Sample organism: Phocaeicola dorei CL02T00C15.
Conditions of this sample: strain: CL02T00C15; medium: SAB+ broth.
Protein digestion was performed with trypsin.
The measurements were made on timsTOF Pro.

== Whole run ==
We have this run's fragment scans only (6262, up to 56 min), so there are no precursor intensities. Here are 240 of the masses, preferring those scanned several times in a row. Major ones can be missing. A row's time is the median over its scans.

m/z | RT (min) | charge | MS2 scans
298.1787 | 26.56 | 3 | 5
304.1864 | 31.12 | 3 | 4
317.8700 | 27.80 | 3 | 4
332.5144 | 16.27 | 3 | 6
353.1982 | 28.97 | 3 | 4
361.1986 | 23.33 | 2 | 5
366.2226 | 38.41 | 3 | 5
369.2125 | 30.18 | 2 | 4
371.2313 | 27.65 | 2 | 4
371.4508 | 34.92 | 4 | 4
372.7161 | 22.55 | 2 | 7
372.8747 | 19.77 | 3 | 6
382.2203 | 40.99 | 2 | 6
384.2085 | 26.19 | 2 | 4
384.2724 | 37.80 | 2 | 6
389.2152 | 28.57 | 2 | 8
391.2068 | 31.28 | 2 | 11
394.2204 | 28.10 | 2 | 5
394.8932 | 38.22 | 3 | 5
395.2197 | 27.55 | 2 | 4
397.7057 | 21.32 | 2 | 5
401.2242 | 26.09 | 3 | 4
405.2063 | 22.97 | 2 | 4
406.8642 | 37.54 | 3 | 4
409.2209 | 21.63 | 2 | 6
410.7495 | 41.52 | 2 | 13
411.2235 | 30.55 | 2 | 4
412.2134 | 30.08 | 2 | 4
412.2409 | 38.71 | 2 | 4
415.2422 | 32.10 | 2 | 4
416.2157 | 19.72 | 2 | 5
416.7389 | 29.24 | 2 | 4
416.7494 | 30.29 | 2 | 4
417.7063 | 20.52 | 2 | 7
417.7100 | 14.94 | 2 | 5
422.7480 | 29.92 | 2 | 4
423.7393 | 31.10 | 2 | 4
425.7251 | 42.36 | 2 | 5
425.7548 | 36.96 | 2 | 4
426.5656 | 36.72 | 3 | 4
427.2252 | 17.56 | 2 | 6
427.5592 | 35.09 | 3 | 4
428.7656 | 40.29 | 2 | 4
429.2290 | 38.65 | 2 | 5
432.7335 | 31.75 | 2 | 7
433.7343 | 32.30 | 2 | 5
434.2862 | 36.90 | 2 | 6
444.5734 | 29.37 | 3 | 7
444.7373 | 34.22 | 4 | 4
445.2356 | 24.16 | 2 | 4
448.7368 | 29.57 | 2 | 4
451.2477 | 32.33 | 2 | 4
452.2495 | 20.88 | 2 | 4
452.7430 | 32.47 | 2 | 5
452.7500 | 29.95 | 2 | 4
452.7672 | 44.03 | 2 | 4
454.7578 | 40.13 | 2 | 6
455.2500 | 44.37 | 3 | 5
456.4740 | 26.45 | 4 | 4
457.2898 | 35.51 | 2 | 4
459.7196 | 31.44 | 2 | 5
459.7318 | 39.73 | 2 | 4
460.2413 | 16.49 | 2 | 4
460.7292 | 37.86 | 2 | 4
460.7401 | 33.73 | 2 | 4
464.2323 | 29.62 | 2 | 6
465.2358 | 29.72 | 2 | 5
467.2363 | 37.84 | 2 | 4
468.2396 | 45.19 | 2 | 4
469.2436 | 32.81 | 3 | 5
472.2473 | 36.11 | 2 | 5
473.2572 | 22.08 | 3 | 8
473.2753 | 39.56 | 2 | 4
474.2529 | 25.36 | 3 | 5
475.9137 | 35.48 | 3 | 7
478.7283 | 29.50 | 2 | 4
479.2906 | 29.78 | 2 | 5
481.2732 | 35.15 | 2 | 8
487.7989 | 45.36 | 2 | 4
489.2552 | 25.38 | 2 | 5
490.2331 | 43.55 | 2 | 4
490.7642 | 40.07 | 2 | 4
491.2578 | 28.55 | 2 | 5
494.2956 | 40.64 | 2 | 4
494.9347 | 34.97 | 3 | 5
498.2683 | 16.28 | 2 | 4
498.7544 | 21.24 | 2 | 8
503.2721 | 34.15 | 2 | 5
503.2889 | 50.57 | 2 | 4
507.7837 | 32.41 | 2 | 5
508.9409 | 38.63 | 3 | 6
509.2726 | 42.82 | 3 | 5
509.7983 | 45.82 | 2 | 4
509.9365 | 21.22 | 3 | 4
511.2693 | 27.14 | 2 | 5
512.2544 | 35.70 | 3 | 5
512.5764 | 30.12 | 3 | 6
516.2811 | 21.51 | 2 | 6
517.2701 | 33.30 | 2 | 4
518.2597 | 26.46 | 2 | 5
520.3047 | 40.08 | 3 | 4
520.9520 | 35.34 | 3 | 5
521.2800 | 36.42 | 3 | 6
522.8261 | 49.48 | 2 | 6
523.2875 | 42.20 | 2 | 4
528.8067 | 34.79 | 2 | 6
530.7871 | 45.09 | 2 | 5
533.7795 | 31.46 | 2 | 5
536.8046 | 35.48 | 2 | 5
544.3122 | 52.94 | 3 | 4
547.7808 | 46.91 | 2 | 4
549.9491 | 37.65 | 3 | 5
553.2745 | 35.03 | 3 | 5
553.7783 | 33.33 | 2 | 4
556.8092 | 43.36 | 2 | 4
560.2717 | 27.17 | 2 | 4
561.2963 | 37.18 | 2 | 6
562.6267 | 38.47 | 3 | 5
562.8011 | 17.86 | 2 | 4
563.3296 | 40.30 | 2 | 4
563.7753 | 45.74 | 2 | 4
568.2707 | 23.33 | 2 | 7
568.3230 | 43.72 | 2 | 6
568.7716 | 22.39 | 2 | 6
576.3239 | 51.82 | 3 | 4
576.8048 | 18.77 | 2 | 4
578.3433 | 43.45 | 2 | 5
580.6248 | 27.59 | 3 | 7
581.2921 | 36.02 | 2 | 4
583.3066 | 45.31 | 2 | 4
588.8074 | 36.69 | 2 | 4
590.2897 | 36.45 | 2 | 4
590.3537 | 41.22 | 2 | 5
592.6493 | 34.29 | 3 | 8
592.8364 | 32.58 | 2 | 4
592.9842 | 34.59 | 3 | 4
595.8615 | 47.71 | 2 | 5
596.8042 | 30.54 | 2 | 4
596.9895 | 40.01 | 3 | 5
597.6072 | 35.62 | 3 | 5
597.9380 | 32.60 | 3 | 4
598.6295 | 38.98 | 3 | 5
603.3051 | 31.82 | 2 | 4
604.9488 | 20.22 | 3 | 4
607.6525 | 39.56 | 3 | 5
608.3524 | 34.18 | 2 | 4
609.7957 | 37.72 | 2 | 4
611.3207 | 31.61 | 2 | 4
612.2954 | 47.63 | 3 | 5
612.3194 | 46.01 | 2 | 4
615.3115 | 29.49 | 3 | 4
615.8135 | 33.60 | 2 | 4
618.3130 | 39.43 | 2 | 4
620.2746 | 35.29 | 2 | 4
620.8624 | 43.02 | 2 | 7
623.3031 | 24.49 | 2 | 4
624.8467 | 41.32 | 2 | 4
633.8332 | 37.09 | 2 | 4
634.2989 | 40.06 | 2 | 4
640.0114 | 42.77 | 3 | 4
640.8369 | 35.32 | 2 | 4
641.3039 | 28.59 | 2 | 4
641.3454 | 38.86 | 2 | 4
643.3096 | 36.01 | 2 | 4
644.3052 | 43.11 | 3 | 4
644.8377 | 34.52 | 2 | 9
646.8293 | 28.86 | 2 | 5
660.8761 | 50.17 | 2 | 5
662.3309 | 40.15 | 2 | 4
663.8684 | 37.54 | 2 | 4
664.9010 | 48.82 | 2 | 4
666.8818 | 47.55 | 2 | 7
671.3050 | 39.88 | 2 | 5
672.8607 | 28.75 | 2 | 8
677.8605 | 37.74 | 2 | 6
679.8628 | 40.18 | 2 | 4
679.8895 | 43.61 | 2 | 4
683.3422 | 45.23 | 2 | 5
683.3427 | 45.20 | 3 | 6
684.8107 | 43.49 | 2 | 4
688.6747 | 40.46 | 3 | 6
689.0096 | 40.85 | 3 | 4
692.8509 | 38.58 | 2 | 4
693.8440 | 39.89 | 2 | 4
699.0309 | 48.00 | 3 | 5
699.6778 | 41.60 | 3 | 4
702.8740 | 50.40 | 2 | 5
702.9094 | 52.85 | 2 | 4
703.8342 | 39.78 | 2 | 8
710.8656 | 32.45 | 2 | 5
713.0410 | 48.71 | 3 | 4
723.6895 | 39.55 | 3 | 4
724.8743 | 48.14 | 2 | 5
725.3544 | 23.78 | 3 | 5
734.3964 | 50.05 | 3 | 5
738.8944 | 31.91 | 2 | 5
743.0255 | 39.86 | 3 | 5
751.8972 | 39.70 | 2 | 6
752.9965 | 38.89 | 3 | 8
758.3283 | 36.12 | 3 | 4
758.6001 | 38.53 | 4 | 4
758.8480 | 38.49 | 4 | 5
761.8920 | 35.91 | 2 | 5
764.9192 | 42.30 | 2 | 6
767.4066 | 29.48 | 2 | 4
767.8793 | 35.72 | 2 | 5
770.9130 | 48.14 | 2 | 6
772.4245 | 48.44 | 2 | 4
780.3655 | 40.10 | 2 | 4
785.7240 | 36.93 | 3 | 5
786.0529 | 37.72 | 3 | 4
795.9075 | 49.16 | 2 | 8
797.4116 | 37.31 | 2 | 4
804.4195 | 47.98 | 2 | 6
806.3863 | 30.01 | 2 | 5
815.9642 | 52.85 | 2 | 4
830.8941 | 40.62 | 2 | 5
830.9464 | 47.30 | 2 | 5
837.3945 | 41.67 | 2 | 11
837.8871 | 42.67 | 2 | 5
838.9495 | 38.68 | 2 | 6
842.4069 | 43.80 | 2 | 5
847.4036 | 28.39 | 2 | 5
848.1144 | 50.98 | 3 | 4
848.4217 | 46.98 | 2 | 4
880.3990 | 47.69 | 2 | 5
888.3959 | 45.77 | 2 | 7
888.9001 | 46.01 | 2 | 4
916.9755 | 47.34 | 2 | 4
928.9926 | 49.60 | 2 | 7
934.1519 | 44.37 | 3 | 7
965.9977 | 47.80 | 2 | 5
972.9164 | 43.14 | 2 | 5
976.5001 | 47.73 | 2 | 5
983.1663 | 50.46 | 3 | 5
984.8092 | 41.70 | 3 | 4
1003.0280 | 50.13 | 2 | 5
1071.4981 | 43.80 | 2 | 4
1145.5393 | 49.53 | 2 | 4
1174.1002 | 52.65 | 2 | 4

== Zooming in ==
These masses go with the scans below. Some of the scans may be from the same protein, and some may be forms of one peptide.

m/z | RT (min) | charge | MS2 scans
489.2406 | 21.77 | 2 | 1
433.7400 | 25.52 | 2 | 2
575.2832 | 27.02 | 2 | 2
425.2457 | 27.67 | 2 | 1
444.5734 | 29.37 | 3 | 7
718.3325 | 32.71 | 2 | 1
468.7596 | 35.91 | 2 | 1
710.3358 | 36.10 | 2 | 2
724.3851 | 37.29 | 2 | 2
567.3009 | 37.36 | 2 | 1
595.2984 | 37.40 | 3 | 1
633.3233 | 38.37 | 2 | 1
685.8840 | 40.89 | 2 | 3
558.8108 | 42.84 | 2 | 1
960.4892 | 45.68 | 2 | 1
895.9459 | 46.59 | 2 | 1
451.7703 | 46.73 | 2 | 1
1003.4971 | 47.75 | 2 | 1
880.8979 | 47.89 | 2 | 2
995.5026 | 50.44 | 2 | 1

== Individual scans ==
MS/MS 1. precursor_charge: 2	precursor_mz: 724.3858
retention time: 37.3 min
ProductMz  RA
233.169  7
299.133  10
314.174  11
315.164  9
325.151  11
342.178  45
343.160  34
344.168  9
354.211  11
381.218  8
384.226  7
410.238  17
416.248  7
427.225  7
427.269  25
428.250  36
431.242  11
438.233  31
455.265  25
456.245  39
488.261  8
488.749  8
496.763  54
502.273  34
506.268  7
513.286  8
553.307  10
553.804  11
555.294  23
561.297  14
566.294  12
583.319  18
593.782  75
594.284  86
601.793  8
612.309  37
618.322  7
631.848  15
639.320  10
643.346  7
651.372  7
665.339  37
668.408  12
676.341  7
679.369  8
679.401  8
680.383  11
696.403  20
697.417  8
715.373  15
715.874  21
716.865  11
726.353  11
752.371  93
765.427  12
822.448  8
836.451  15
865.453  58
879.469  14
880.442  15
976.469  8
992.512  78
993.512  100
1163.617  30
Interpreted peaks: [(431.242, "y3 +QQR"), (502.273, "y4 +A"), (665.339, "y5 +Y"), (752.371, "y6 +S"), (865.453, "y7 +L"), (993.512, "y8 +Q"), (553.804, "y9++ +I"), (1163.617, "y10 +G"), (631.848, "y11++ +V"), (342.178, "b4"), (455.265, "b5 +I"), (583.319, "b6 +Q"), (696.403, "b7 +L"), (488.261, "y8-H2O++"), (488.749, "y8-NH3++"), (325.151, "b4-NH3"), (438.233, "b5-NH3"), (566.294, "b6-NH3"), (679.369, "b7-NH3"), (765.427, "b8-H2O"), (427.269, "a5"), (668.408, "a7"), (715.373, "precursor-H2O++"), (715.874, "precursor-NH3++"), (384.226, "internal NVGI")]
Rank 1: ANVGIQLSYAQQR - secure, 99%

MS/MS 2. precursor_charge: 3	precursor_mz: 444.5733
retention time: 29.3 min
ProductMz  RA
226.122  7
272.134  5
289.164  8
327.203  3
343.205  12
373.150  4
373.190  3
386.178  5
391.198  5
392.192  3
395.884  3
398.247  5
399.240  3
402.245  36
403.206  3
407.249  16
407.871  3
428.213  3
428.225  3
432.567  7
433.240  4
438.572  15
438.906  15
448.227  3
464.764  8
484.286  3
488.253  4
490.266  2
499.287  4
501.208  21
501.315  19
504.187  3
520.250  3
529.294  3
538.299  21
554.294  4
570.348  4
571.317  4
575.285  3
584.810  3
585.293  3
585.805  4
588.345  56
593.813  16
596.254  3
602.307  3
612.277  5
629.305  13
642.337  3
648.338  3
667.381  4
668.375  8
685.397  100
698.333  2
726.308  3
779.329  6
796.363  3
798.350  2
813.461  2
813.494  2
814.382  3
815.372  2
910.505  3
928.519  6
Interpreted peaks: [(289.164, "y2 +NR"), (402.245, "y3 +L"), (501.315, "y4 +V"), (588.345, "y5 +S"), (685.397, "y6 +P"), (343.205, "y6++"), (813.494, "y7 +K"), (407.249, "y7++"), (928.519, "y8 +D"), (464.764, "y8++"), (538.299, "y9++ +F"), (272.134, "y2-NH3"), (484.286, "y4-NH3"), (571.317, "y5-NH3"), (667.381, "y6-H2O"), (668.375, "y6-NH3"), (398.247, "y7-H2O++"), (910.505, "y8-H2O"), (529.294, "y9-H2O++"), (593.813, "y10-NH3++"), (386.178, "b3-H2O"), (501.208, "b4-H2O"), (629.305, "b5-H2O"), (814.382, "b7-NH3"), (438.572, "precursor-H2O+++"), (327.203, "internal VLN"), (391.198, "internal FDK"), (428.213, "internal DKPS"), (488.253, "internal FDKP"), (438.906, "precursor-H2O+++ M+1")]
Rank 1: QQFDKPSVLNR - secure, 99%

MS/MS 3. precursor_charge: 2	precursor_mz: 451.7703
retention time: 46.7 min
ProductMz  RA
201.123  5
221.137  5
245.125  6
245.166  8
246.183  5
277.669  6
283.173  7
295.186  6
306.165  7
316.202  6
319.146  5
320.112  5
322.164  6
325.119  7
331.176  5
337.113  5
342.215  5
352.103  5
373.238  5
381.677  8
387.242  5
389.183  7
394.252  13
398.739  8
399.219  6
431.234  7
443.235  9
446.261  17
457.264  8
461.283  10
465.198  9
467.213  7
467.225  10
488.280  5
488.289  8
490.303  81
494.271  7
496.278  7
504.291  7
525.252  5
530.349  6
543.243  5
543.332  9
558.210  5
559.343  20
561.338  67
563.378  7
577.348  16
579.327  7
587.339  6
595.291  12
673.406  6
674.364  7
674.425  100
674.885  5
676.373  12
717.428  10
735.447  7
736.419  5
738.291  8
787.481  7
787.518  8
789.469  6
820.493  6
Interpreted peaks: [(246.183, "y2 +VK"), (490.303, "y4 +PF"), (561.338, "y5 +A"), (674.425, "y6 +I"), (787.518, "y7 +L"), (394.252, "y7++"), (201.123, "a2")]
Rank 1: DLIAPFVK - secure, 99%

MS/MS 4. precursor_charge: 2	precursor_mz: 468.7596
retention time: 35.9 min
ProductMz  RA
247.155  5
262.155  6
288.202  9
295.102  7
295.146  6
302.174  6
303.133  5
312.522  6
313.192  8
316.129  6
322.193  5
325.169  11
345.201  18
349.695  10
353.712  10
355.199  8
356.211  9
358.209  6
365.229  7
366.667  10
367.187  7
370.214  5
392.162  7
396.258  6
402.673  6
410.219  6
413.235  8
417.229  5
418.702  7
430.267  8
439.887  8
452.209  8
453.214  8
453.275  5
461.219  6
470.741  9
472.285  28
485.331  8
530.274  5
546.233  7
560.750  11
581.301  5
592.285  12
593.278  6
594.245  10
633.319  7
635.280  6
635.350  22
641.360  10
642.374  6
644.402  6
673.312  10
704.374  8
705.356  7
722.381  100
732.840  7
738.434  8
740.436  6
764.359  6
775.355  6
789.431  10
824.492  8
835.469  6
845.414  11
Interpreted peaks: [(288.202, "y2 +LR"), (472.285, "y4 +PS"), (635.350, "y5 +Y"), (722.381, "y6 +S"), (835.469, "y7 +L"), (302.174, "b3 +TLS"), (358.209, "y3-NH3"), (704.374, "y6-H2O"), (705.356, "y6-NH3")]
Rank 1: TLSYPSLR - secure, 99%

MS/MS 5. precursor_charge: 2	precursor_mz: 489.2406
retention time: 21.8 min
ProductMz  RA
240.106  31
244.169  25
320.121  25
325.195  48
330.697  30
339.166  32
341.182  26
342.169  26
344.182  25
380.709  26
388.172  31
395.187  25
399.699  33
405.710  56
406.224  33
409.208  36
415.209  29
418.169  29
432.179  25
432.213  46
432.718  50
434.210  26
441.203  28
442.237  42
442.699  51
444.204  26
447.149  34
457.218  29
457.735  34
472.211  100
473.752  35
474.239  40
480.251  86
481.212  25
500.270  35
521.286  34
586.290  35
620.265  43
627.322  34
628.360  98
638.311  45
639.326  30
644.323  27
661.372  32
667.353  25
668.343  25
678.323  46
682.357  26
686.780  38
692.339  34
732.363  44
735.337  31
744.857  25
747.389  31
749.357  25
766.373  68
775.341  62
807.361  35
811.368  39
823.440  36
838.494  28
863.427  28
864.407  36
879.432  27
Interpreted peaks: [(409.208, "y3 +FDK"), (480.251, "y4 +A"), (638.311, "y6 +TG"), (766.373, "y7 +Q"), (863.427, "y8 +P"), (432.213, "y8++"), (441.203, "b4"), (749.357, "y7-NH3"), (481.212, "b5-NH3"), (432.718, "y8++ M+1")]
Rank 1: NPQTGAFDK - secure, 99%

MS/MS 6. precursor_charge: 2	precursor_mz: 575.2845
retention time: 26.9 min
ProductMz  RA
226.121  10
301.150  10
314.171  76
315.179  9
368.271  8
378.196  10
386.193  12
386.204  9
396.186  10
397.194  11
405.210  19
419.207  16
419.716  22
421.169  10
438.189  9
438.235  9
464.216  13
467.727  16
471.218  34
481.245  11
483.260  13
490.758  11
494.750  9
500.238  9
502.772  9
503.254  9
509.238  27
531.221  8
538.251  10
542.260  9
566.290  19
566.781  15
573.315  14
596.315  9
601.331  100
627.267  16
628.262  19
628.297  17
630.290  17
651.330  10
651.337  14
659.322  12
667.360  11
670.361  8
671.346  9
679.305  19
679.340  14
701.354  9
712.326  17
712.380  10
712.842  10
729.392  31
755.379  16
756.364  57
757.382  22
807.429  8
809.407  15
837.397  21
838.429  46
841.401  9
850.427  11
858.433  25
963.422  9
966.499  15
Interpreted peaks: [(405.210, "y3 +ETR"), (601.331, "y5 +PV"), (729.392, "y6 +Q"), (858.433, "y7 +E"), (503.254, "y8++ +F"), (421.169, "b4"), (841.401, "y7-NH3"), (531.221, "b5-H2O")]
Rank 1: GSFEQPVETR - secure, 99%

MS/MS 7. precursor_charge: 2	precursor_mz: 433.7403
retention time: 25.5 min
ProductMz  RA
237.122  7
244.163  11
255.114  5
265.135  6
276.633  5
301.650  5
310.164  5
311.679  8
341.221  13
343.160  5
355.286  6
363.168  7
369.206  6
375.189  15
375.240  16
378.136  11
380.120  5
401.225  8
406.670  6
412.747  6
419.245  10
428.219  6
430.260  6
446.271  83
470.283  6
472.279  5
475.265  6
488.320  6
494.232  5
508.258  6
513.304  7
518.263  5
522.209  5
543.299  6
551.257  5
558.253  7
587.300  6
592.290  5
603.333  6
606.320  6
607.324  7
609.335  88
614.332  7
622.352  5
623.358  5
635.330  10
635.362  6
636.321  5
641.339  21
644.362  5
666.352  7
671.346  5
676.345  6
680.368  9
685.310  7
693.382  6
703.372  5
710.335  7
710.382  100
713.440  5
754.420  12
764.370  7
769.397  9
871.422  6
Interpreted peaks: [(375.240, "y3 +TVR"), (446.271, "y4 +A"), (609.335, "y5 +Y"), (710.382, "y6 +T")]
Rank 1: GVTYATVR - probable, 95%

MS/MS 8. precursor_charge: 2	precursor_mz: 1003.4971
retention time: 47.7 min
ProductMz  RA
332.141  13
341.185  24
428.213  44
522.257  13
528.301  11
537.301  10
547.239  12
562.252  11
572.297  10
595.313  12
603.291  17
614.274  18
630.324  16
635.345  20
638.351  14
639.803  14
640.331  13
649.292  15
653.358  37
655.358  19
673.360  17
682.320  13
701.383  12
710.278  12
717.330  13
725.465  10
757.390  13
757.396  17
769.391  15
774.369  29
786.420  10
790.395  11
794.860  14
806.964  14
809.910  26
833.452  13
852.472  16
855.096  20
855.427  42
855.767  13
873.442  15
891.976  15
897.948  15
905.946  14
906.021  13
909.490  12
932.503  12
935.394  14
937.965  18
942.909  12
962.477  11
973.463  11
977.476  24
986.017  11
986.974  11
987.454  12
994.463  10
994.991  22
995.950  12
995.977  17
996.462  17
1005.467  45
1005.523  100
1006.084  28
Interpreted peaks: [(630.324, "y6"), (774.369, "y8 +GS"), (873.442, "b8"), (428.213, "y9-H2O++"), (855.427, "b8-H2O"), (994.991, "precursor-NH3++")]
Rank 1: GFLEVETPM[+15.9949]LVGSTPEGAR - uncertain, 60% or other - uncertain, 40%

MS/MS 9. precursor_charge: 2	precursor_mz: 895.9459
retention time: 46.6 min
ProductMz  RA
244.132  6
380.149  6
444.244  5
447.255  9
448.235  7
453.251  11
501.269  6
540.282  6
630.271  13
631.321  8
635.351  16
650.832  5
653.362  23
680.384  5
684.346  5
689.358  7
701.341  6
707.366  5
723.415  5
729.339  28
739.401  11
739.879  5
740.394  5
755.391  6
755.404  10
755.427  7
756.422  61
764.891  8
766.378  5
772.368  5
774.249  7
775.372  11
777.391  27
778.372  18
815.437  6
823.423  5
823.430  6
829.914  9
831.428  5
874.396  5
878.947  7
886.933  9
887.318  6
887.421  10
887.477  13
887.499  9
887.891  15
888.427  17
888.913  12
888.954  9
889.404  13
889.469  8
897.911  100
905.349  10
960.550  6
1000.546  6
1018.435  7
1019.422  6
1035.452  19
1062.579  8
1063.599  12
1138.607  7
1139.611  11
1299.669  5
Interpreted peaks: [(1035.452, "y9"), (756.422, "b7"), (1000.546, "b9 +PF"), (650.832, "b12++ +GEN"), (707.366, "b13++ +L"), (829.914, "b15++ +NM"), (1018.435, "y9-NH3"), (739.401, "b7-NH3"), (755.391, "b14-H2O++"), (886.933, "precursor-H2O++"), (887.421, "precursor-NH3++")]
Rank 1: KADINTIPFGENLNMN - probable, 90%

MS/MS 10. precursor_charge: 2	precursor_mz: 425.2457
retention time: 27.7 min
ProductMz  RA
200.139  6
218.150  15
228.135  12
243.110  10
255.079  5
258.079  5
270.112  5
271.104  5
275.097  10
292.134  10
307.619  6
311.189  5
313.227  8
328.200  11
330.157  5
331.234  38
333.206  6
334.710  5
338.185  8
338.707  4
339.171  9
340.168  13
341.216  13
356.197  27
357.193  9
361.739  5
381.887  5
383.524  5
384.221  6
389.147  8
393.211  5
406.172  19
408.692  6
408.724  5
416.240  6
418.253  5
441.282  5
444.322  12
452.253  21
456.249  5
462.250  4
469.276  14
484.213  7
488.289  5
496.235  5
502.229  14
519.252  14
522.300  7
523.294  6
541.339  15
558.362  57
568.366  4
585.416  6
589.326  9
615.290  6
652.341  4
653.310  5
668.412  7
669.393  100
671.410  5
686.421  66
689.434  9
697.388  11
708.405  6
Interpreted peaks: [(218.150, "y2 +AK"), (331.234, "y3 +I"), (444.322, "y4 +L"), (558.362, "y5 +N"), (686.421, "y6 +Q"), (406.172, "b3 +YQN"), (519.252, "b4 +L"), (200.139, "y2-H2O"), (541.339, "y5-NH3"), (669.393, "y6-NH3"), (389.147, "b3-NH3"), (502.229, "b4-NH3"), (416.240, "precursor-H2O++"), (228.135, "internal NL"), (243.110, "internal QN"), (341.216, "internal NLI"), (469.276, "internal QNLI")]
Rank 1: YQNLIAK - secure, 99%

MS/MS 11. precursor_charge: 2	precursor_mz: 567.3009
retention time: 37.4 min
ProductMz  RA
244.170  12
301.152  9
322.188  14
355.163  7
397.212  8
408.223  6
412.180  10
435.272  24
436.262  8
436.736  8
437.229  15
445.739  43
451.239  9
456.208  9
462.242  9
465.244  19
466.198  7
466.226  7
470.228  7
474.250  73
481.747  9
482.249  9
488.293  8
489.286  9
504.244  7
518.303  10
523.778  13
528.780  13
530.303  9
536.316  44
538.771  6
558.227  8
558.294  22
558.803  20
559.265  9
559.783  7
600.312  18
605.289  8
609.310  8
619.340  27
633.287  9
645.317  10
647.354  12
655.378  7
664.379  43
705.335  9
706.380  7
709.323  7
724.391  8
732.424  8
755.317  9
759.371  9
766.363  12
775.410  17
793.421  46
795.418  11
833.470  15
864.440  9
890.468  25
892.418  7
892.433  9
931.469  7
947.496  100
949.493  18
Interpreted peaks: [(322.188, "y2 +FR"), (435.272, "y3 +I"), (536.316, "y4 +T"), (664.379, "y5 +Q"), (793.421, "y6 +E"), (397.212, "y6++"), (890.468, "y7 +P"), (445.739, "y7++"), (947.496, "y8 +G"), (474.250, "y8++"), (523.778, "y9++ +V"), (470.228, "b5"), (518.303, "y4-H2O"), (647.354, "y5-NH3"), (775.410, "y6-H2O"), (436.736, "y7-H2O++"), (437.229, "y7-NH3++"), (465.244, "y8-H2O++"), (558.294, "precursor-H2O++"), (355.163, "internal PEQ"), (412.180, "internal GPEQ"), (456.208, "internal PEQT")]
Rank 1: SVGPEQTIFR - secure, 99%

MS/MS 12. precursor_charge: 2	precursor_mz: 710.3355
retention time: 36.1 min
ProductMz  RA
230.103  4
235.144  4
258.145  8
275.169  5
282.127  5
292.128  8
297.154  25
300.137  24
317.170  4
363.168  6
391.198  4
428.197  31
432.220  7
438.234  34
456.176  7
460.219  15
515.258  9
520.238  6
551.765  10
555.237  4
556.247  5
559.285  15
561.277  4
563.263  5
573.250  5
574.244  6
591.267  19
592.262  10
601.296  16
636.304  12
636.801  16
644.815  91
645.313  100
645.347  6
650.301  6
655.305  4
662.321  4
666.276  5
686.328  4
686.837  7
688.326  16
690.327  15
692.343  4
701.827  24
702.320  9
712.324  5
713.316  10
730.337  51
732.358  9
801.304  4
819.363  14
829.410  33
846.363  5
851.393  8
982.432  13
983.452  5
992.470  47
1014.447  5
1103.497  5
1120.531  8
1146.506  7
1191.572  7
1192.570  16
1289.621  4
Interpreted peaks: [(275.169, "y2 +QK"), (438.234, "y3 +Y"), (601.296, "y4 +Y"), (730.337, "y5 +E"), (829.410, "y6 +V"), (992.470, "y7 +Y"), (1120.531, "y8 +Q"), (1191.572, "y9 +A"), (644.815, "y10++ +P"), (300.137, "b3 +MPA"), (428.197, "b4 +Q"), (591.267, "b5 +Y"), (690.327, "b6 +V"), (819.363, "b7 +E"), (982.432, "b8 +Y"), (258.145, "y2-NH3"), (712.324, "y5-H2O"), (713.316, "y5-NH3"), (1103.497, "y8-NH3"), (551.765, "y8-H2O++"), (636.304, "y10-NH3++"), (282.127, "b3-H2O"), (573.250, "b5-H2O"), (563.263, "a5"), (701.827, "precursor-NH3++"), (292.128, "internal QY"), (297.154, "internal PAQ"), (363.168, "internal AQY"), (391.198, "internal QYV"), (456.176, "internal EYY"), (460.219, "internal PAQY"), (520.238, "internal QYVE"), (559.285, "internal PAQYV"), (688.326, "internal PAQYVE"), (636.801, "y10-NH3++ M+1"), (645.313, "y10++ M+1")]
Rank 1: MPAQYVEYYQK - secure, 99%

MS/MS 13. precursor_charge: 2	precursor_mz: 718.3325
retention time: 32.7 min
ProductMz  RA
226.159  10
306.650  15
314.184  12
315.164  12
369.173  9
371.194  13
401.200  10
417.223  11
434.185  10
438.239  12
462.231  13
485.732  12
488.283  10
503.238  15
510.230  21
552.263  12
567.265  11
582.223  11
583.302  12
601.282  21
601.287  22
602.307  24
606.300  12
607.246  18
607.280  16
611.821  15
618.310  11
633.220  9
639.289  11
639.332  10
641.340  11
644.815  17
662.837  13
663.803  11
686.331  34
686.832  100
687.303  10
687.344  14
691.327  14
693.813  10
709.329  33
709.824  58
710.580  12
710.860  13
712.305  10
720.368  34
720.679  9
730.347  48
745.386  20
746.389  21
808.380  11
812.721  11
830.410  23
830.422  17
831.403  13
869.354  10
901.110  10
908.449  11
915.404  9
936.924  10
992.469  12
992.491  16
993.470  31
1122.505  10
Relative to scan 12, this peptide measures about 15.99 Da heavier. Shared peaks include scan 12's y3, y4, y5, y7 and y10++.
Interpreted peaks: [(438.239, "y3 +YQK"), (601.287, "y4 +Y"), (730.347, "y5 +E"), (992.469, "y7 +YV"), (644.815, "y10++ +PAQ"), (607.246, "b5"), (552.263, "y8-NH3++"), (686.331, "precursor-CH4SO++"), (709.329, "precursor-H2O++"), (709.824, "precursor-NH3++"), (462.231, "internal AQYV")]
Rank 1: M[+15.9949]PAQYVEYYQK - secure, 99%

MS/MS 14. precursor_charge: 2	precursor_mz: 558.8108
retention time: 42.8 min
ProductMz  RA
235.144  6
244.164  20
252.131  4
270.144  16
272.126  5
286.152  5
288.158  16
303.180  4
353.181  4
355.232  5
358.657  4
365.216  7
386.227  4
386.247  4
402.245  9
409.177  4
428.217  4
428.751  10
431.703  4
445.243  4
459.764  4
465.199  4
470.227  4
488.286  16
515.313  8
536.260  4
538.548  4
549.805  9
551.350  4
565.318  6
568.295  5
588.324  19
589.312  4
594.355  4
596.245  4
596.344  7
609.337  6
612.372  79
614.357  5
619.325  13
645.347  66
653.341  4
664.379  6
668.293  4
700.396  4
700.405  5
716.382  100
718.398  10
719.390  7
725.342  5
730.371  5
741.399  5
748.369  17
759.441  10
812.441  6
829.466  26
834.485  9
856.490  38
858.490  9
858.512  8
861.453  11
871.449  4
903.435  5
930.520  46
Interpreted peaks: [(303.180, "y2 +QR"), (402.245, "y3 +V"), (588.324, "y4 +W"), (645.347, "y5 +G"), (716.382, "y6 +A"), (829.466, "y7 +L"), (930.520, "y8 +T"), (288.158, "b3 +SVT"), (286.152, "y2-NH3"), (812.441, "y7-NH3"), (270.144, "b3-H2O"), (549.805, "precursor-H2O++")]
Rank 1: SVTLAGWVQR - secure, 99%

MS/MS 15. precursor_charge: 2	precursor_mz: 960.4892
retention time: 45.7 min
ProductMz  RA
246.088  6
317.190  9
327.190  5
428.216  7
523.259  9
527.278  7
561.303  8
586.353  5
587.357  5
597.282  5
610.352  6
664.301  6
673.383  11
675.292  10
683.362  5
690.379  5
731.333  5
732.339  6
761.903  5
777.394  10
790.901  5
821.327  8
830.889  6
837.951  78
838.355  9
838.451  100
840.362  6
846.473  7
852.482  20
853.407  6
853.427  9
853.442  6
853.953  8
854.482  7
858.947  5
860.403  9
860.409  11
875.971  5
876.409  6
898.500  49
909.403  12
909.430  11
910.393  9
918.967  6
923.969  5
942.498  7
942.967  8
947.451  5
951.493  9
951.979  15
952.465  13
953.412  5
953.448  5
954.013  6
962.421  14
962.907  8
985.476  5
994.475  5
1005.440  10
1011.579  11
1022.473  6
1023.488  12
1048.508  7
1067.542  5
Interpreted peaks: [(586.353, "y5"), (673.383, "y6 +S"), (898.500, "y8 +PQ"), (1011.579, "y9 +L"), (837.951, "y15++"), (246.088, "b2 +MN"), (675.292, "b6"), (838.355, "b7 +Y"), (909.403, "b8 +A"), (1022.473, "b9 +L"), (821.327, "b7-NH3"), (1005.440, "b9-NH3"), (994.475, "a9"), (951.493, "precursor-H2O++"), (951.979, "precursor-NH3++"), (838.451, "y15++ M+1")]
Rank 1: MNPGQFYALPQSPQTLK - probable, 90%

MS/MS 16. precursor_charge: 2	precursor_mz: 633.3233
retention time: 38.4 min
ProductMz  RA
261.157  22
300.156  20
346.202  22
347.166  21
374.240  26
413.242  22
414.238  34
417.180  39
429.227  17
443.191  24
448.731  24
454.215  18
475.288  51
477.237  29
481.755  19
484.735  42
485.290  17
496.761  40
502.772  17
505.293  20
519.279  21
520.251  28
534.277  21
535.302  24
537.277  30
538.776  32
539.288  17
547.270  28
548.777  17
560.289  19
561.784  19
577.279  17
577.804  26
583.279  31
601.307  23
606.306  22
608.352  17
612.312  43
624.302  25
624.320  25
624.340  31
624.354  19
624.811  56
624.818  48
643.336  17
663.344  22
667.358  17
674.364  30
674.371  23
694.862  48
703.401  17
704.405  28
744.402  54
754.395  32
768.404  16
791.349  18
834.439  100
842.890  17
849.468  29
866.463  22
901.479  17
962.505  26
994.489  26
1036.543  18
Interpreted peaks: [(261.157, "y2 +NK"), (374.240, "y3 +I"), (475.288, "y4 +T"), (703.401, "y6 +DI"), (834.439, "y7 +M"), (962.505, "y8 +Q"), (481.755, "y8++"), (547.270, "y9++ +M"), (791.349, "b7"), (624.302, "precursor-H2O++"), (624.811, "precursor-NH3++")]
Rank 1: ATMQMDITINK - probable, 90%

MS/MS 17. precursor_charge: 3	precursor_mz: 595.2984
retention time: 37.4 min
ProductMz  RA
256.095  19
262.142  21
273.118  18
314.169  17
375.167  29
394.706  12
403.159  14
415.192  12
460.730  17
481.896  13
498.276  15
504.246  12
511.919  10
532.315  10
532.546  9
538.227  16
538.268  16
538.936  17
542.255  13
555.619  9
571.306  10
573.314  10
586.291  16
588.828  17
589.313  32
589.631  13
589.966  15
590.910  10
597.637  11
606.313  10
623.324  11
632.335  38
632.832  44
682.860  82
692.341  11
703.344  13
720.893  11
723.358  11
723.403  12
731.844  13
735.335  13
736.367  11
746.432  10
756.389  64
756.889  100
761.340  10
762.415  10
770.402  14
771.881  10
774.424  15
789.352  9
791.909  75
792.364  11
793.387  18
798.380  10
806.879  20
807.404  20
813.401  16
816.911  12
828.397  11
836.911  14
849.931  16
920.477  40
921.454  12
Interpreted peaks: [(262.142, "y2 +DK"), (920.477, "y8"), (588.828, "y11++ +AGK"), (632.335, "y12++ +S"), (682.860, "y13++ +T"), (756.389, "y14++ +F"), (791.909, "y15++ +A"), (273.118, "b3 +SNA"), (623.324, "y12-H2O++"), (256.095, "b3-NH3"), (403.159, "b4-NH3"), (586.291, "b12-H2O++"), (703.344, "b14-H2O++"), (589.631, "precursor-NH3+++"), (589.966, "precursor-NH3+++ M+1"), (632.832, "y12++ M+1"), (756.889, "y14++ M+1")]
Rank 1: SNAFTSAGKPLDAYVDK - probable, 90%

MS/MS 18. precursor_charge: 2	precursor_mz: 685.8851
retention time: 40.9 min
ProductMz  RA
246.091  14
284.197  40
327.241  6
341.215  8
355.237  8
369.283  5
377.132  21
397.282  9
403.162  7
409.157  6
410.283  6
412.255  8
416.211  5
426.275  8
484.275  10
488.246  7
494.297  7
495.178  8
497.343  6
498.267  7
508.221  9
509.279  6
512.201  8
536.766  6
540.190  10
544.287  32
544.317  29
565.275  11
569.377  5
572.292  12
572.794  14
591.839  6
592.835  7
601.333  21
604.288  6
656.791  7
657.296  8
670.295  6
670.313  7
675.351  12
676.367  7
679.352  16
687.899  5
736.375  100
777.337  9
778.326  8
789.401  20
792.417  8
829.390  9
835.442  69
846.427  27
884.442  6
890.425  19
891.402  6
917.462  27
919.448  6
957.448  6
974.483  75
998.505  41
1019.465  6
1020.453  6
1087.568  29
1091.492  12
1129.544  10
Interpreted peaks: [(544.317, "y6"), (789.401, "y8 +NM"), (846.427, "y9 +G"), (917.462, "y10 +A"), (974.483, "y11 +G"), (1087.568, "y12 +I"), (544.287, "y12++"), (284.197, "b3 +VAI"), (397.282, "b4 +I"), (829.390, "y9-NH3"), (957.448, "y11-NH3"), (369.283, "a4"), (246.091, "internal MGG")]
Rank 1: VAIIGAGNMGGAIAR - secure, 99%

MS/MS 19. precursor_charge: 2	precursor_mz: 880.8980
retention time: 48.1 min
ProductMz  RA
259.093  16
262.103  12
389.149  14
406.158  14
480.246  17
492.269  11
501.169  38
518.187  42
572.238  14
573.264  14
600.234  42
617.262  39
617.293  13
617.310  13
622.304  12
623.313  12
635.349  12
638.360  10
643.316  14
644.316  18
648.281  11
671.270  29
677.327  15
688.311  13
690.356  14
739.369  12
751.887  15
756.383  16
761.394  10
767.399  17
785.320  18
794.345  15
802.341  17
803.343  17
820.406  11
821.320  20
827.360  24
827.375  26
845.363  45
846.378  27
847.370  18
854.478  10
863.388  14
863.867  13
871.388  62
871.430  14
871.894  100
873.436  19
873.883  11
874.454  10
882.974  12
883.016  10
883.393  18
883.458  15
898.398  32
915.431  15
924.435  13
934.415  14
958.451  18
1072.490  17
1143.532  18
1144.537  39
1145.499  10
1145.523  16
Interpreted peaks: -
Rank 1: unassigned
A peptide near this m/z would explain some peaks: QMEEVANISDYFADK, charge 2, m/z 880.40; its peaks: b3 389.149, y4 480.246, b5 617.262, b7 802.341, y7 845.363, y8 958.451, y9 1072.490, y10 1143.532

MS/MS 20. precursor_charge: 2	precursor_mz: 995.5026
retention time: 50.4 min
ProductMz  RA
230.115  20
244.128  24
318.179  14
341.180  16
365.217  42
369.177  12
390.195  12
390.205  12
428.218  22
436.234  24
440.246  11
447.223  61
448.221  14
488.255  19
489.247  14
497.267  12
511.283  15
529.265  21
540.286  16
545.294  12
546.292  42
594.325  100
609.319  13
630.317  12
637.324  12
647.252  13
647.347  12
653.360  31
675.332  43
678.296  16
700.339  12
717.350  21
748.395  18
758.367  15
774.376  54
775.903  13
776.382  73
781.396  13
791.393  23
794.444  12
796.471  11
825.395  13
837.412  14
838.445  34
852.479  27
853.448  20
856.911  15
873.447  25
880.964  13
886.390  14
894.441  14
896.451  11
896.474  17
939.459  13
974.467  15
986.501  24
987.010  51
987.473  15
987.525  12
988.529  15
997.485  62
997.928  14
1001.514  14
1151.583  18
Interpreted peaks: [(529.265, "y5"), (630.317, "y6 +T"), (717.350, "y7 +S"), (774.376, "y8 +G"), (318.179, "b3 +GFL"), (447.223, "b4 +E"), (546.292, "b5 +V"), (675.332, "b6 +E"), (776.382, "b7 +T"), (873.447, "b8 +P"), (428.218, "y9-H2O++"), (758.367, "b7-H2O"), (986.501, "precursor-H2O++"), (244.128, "internal VGS"), (987.010, "precursor-H2O++ M+1")]
Rank 1: GFLEVETPMLVGSTPEGAR - secure, 99%

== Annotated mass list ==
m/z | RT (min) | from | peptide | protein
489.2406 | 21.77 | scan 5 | NPQTGAFDK | Peptidylprolyl isomerase (A0A076IK43)
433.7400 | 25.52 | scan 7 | GVTYATVR | Minor fimbrium subunit Mfa1 C-terminal domain-containing protein (A0A858XL44)
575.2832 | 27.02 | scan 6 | GSFEQPVETR | Peptidylprolyl isomerase (A0A076IK43)
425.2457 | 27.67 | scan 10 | YQNLIAK | Peptidylprolyl isomerase (A0A076IK43)
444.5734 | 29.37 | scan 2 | QQFDKPSVLNR | rpsU
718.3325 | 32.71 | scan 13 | M[+15.9949]PAQYVEYYQK | Peptidylprolyl isomerase (A0A076IK43)
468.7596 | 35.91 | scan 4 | TLSYPSLR | pyrE
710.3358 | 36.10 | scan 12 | MPAQYVEYYQK | Peptidylprolyl isomerase (A0A076IK43)
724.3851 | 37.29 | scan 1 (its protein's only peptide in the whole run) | ANVGIQLSYAQQR | DUF4136 domain-containing protein (A0A5C6K2T9) (rests on one peptide)
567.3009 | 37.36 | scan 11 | SVGPEQTIFR | proC
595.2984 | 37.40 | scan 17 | SNAFTSAGKPLDAYVDK | HAD family phosphatase (A0A6L3J1Q8)
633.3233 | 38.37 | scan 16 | ATMQMDITINK | rpoA
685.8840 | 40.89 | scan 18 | VAIIGAGNMGGAIAR | proC
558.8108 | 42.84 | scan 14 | SVTLAGWVQR | aspS
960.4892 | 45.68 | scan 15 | MNPGQFYALPQSPQTLK | aspS
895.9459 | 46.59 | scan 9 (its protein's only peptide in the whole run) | KADINTIPFGENLNMN | Uncharacterized protein (A0A5M5ZM84) (rests on one peptide)
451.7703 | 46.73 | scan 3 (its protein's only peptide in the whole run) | DLIAPFVK | alpha-L-fucosidase (A0A858XQ76) (rests on one peptide)
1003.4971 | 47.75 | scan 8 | GFLEVETPM[+15.9949]LVGSTPEGAR (uncertain) | aspS, if the peptide is right
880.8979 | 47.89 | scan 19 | no label | -
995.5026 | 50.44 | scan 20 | GFLEVETPMLVGSTPEGAR | aspS

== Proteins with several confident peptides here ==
- Scans 5, 6, 10, 12 and 13: 4 peptides of Peptidylprolyl isomerase (CE91St7_28720, A0A076IK43). These scans cover residues 133-141, 159-169, 190-196 and 249-258 of its 710 residues.
- Scans 11 and 18: 2 peptides of Pyrroline-5-carboxylate reductase (proC, A0AA95HMX4). These scans cover residues 3-17 and 105-114 of its 257 residues.
- Scans 14, 15 and 20: 3 peptides of Aspartate--tRNA ligase (aspS, A0A076ITE8). These scans cover residues 18-27, 158-176 and 184-200 of its 587 residues. Scan 8 may belong here too.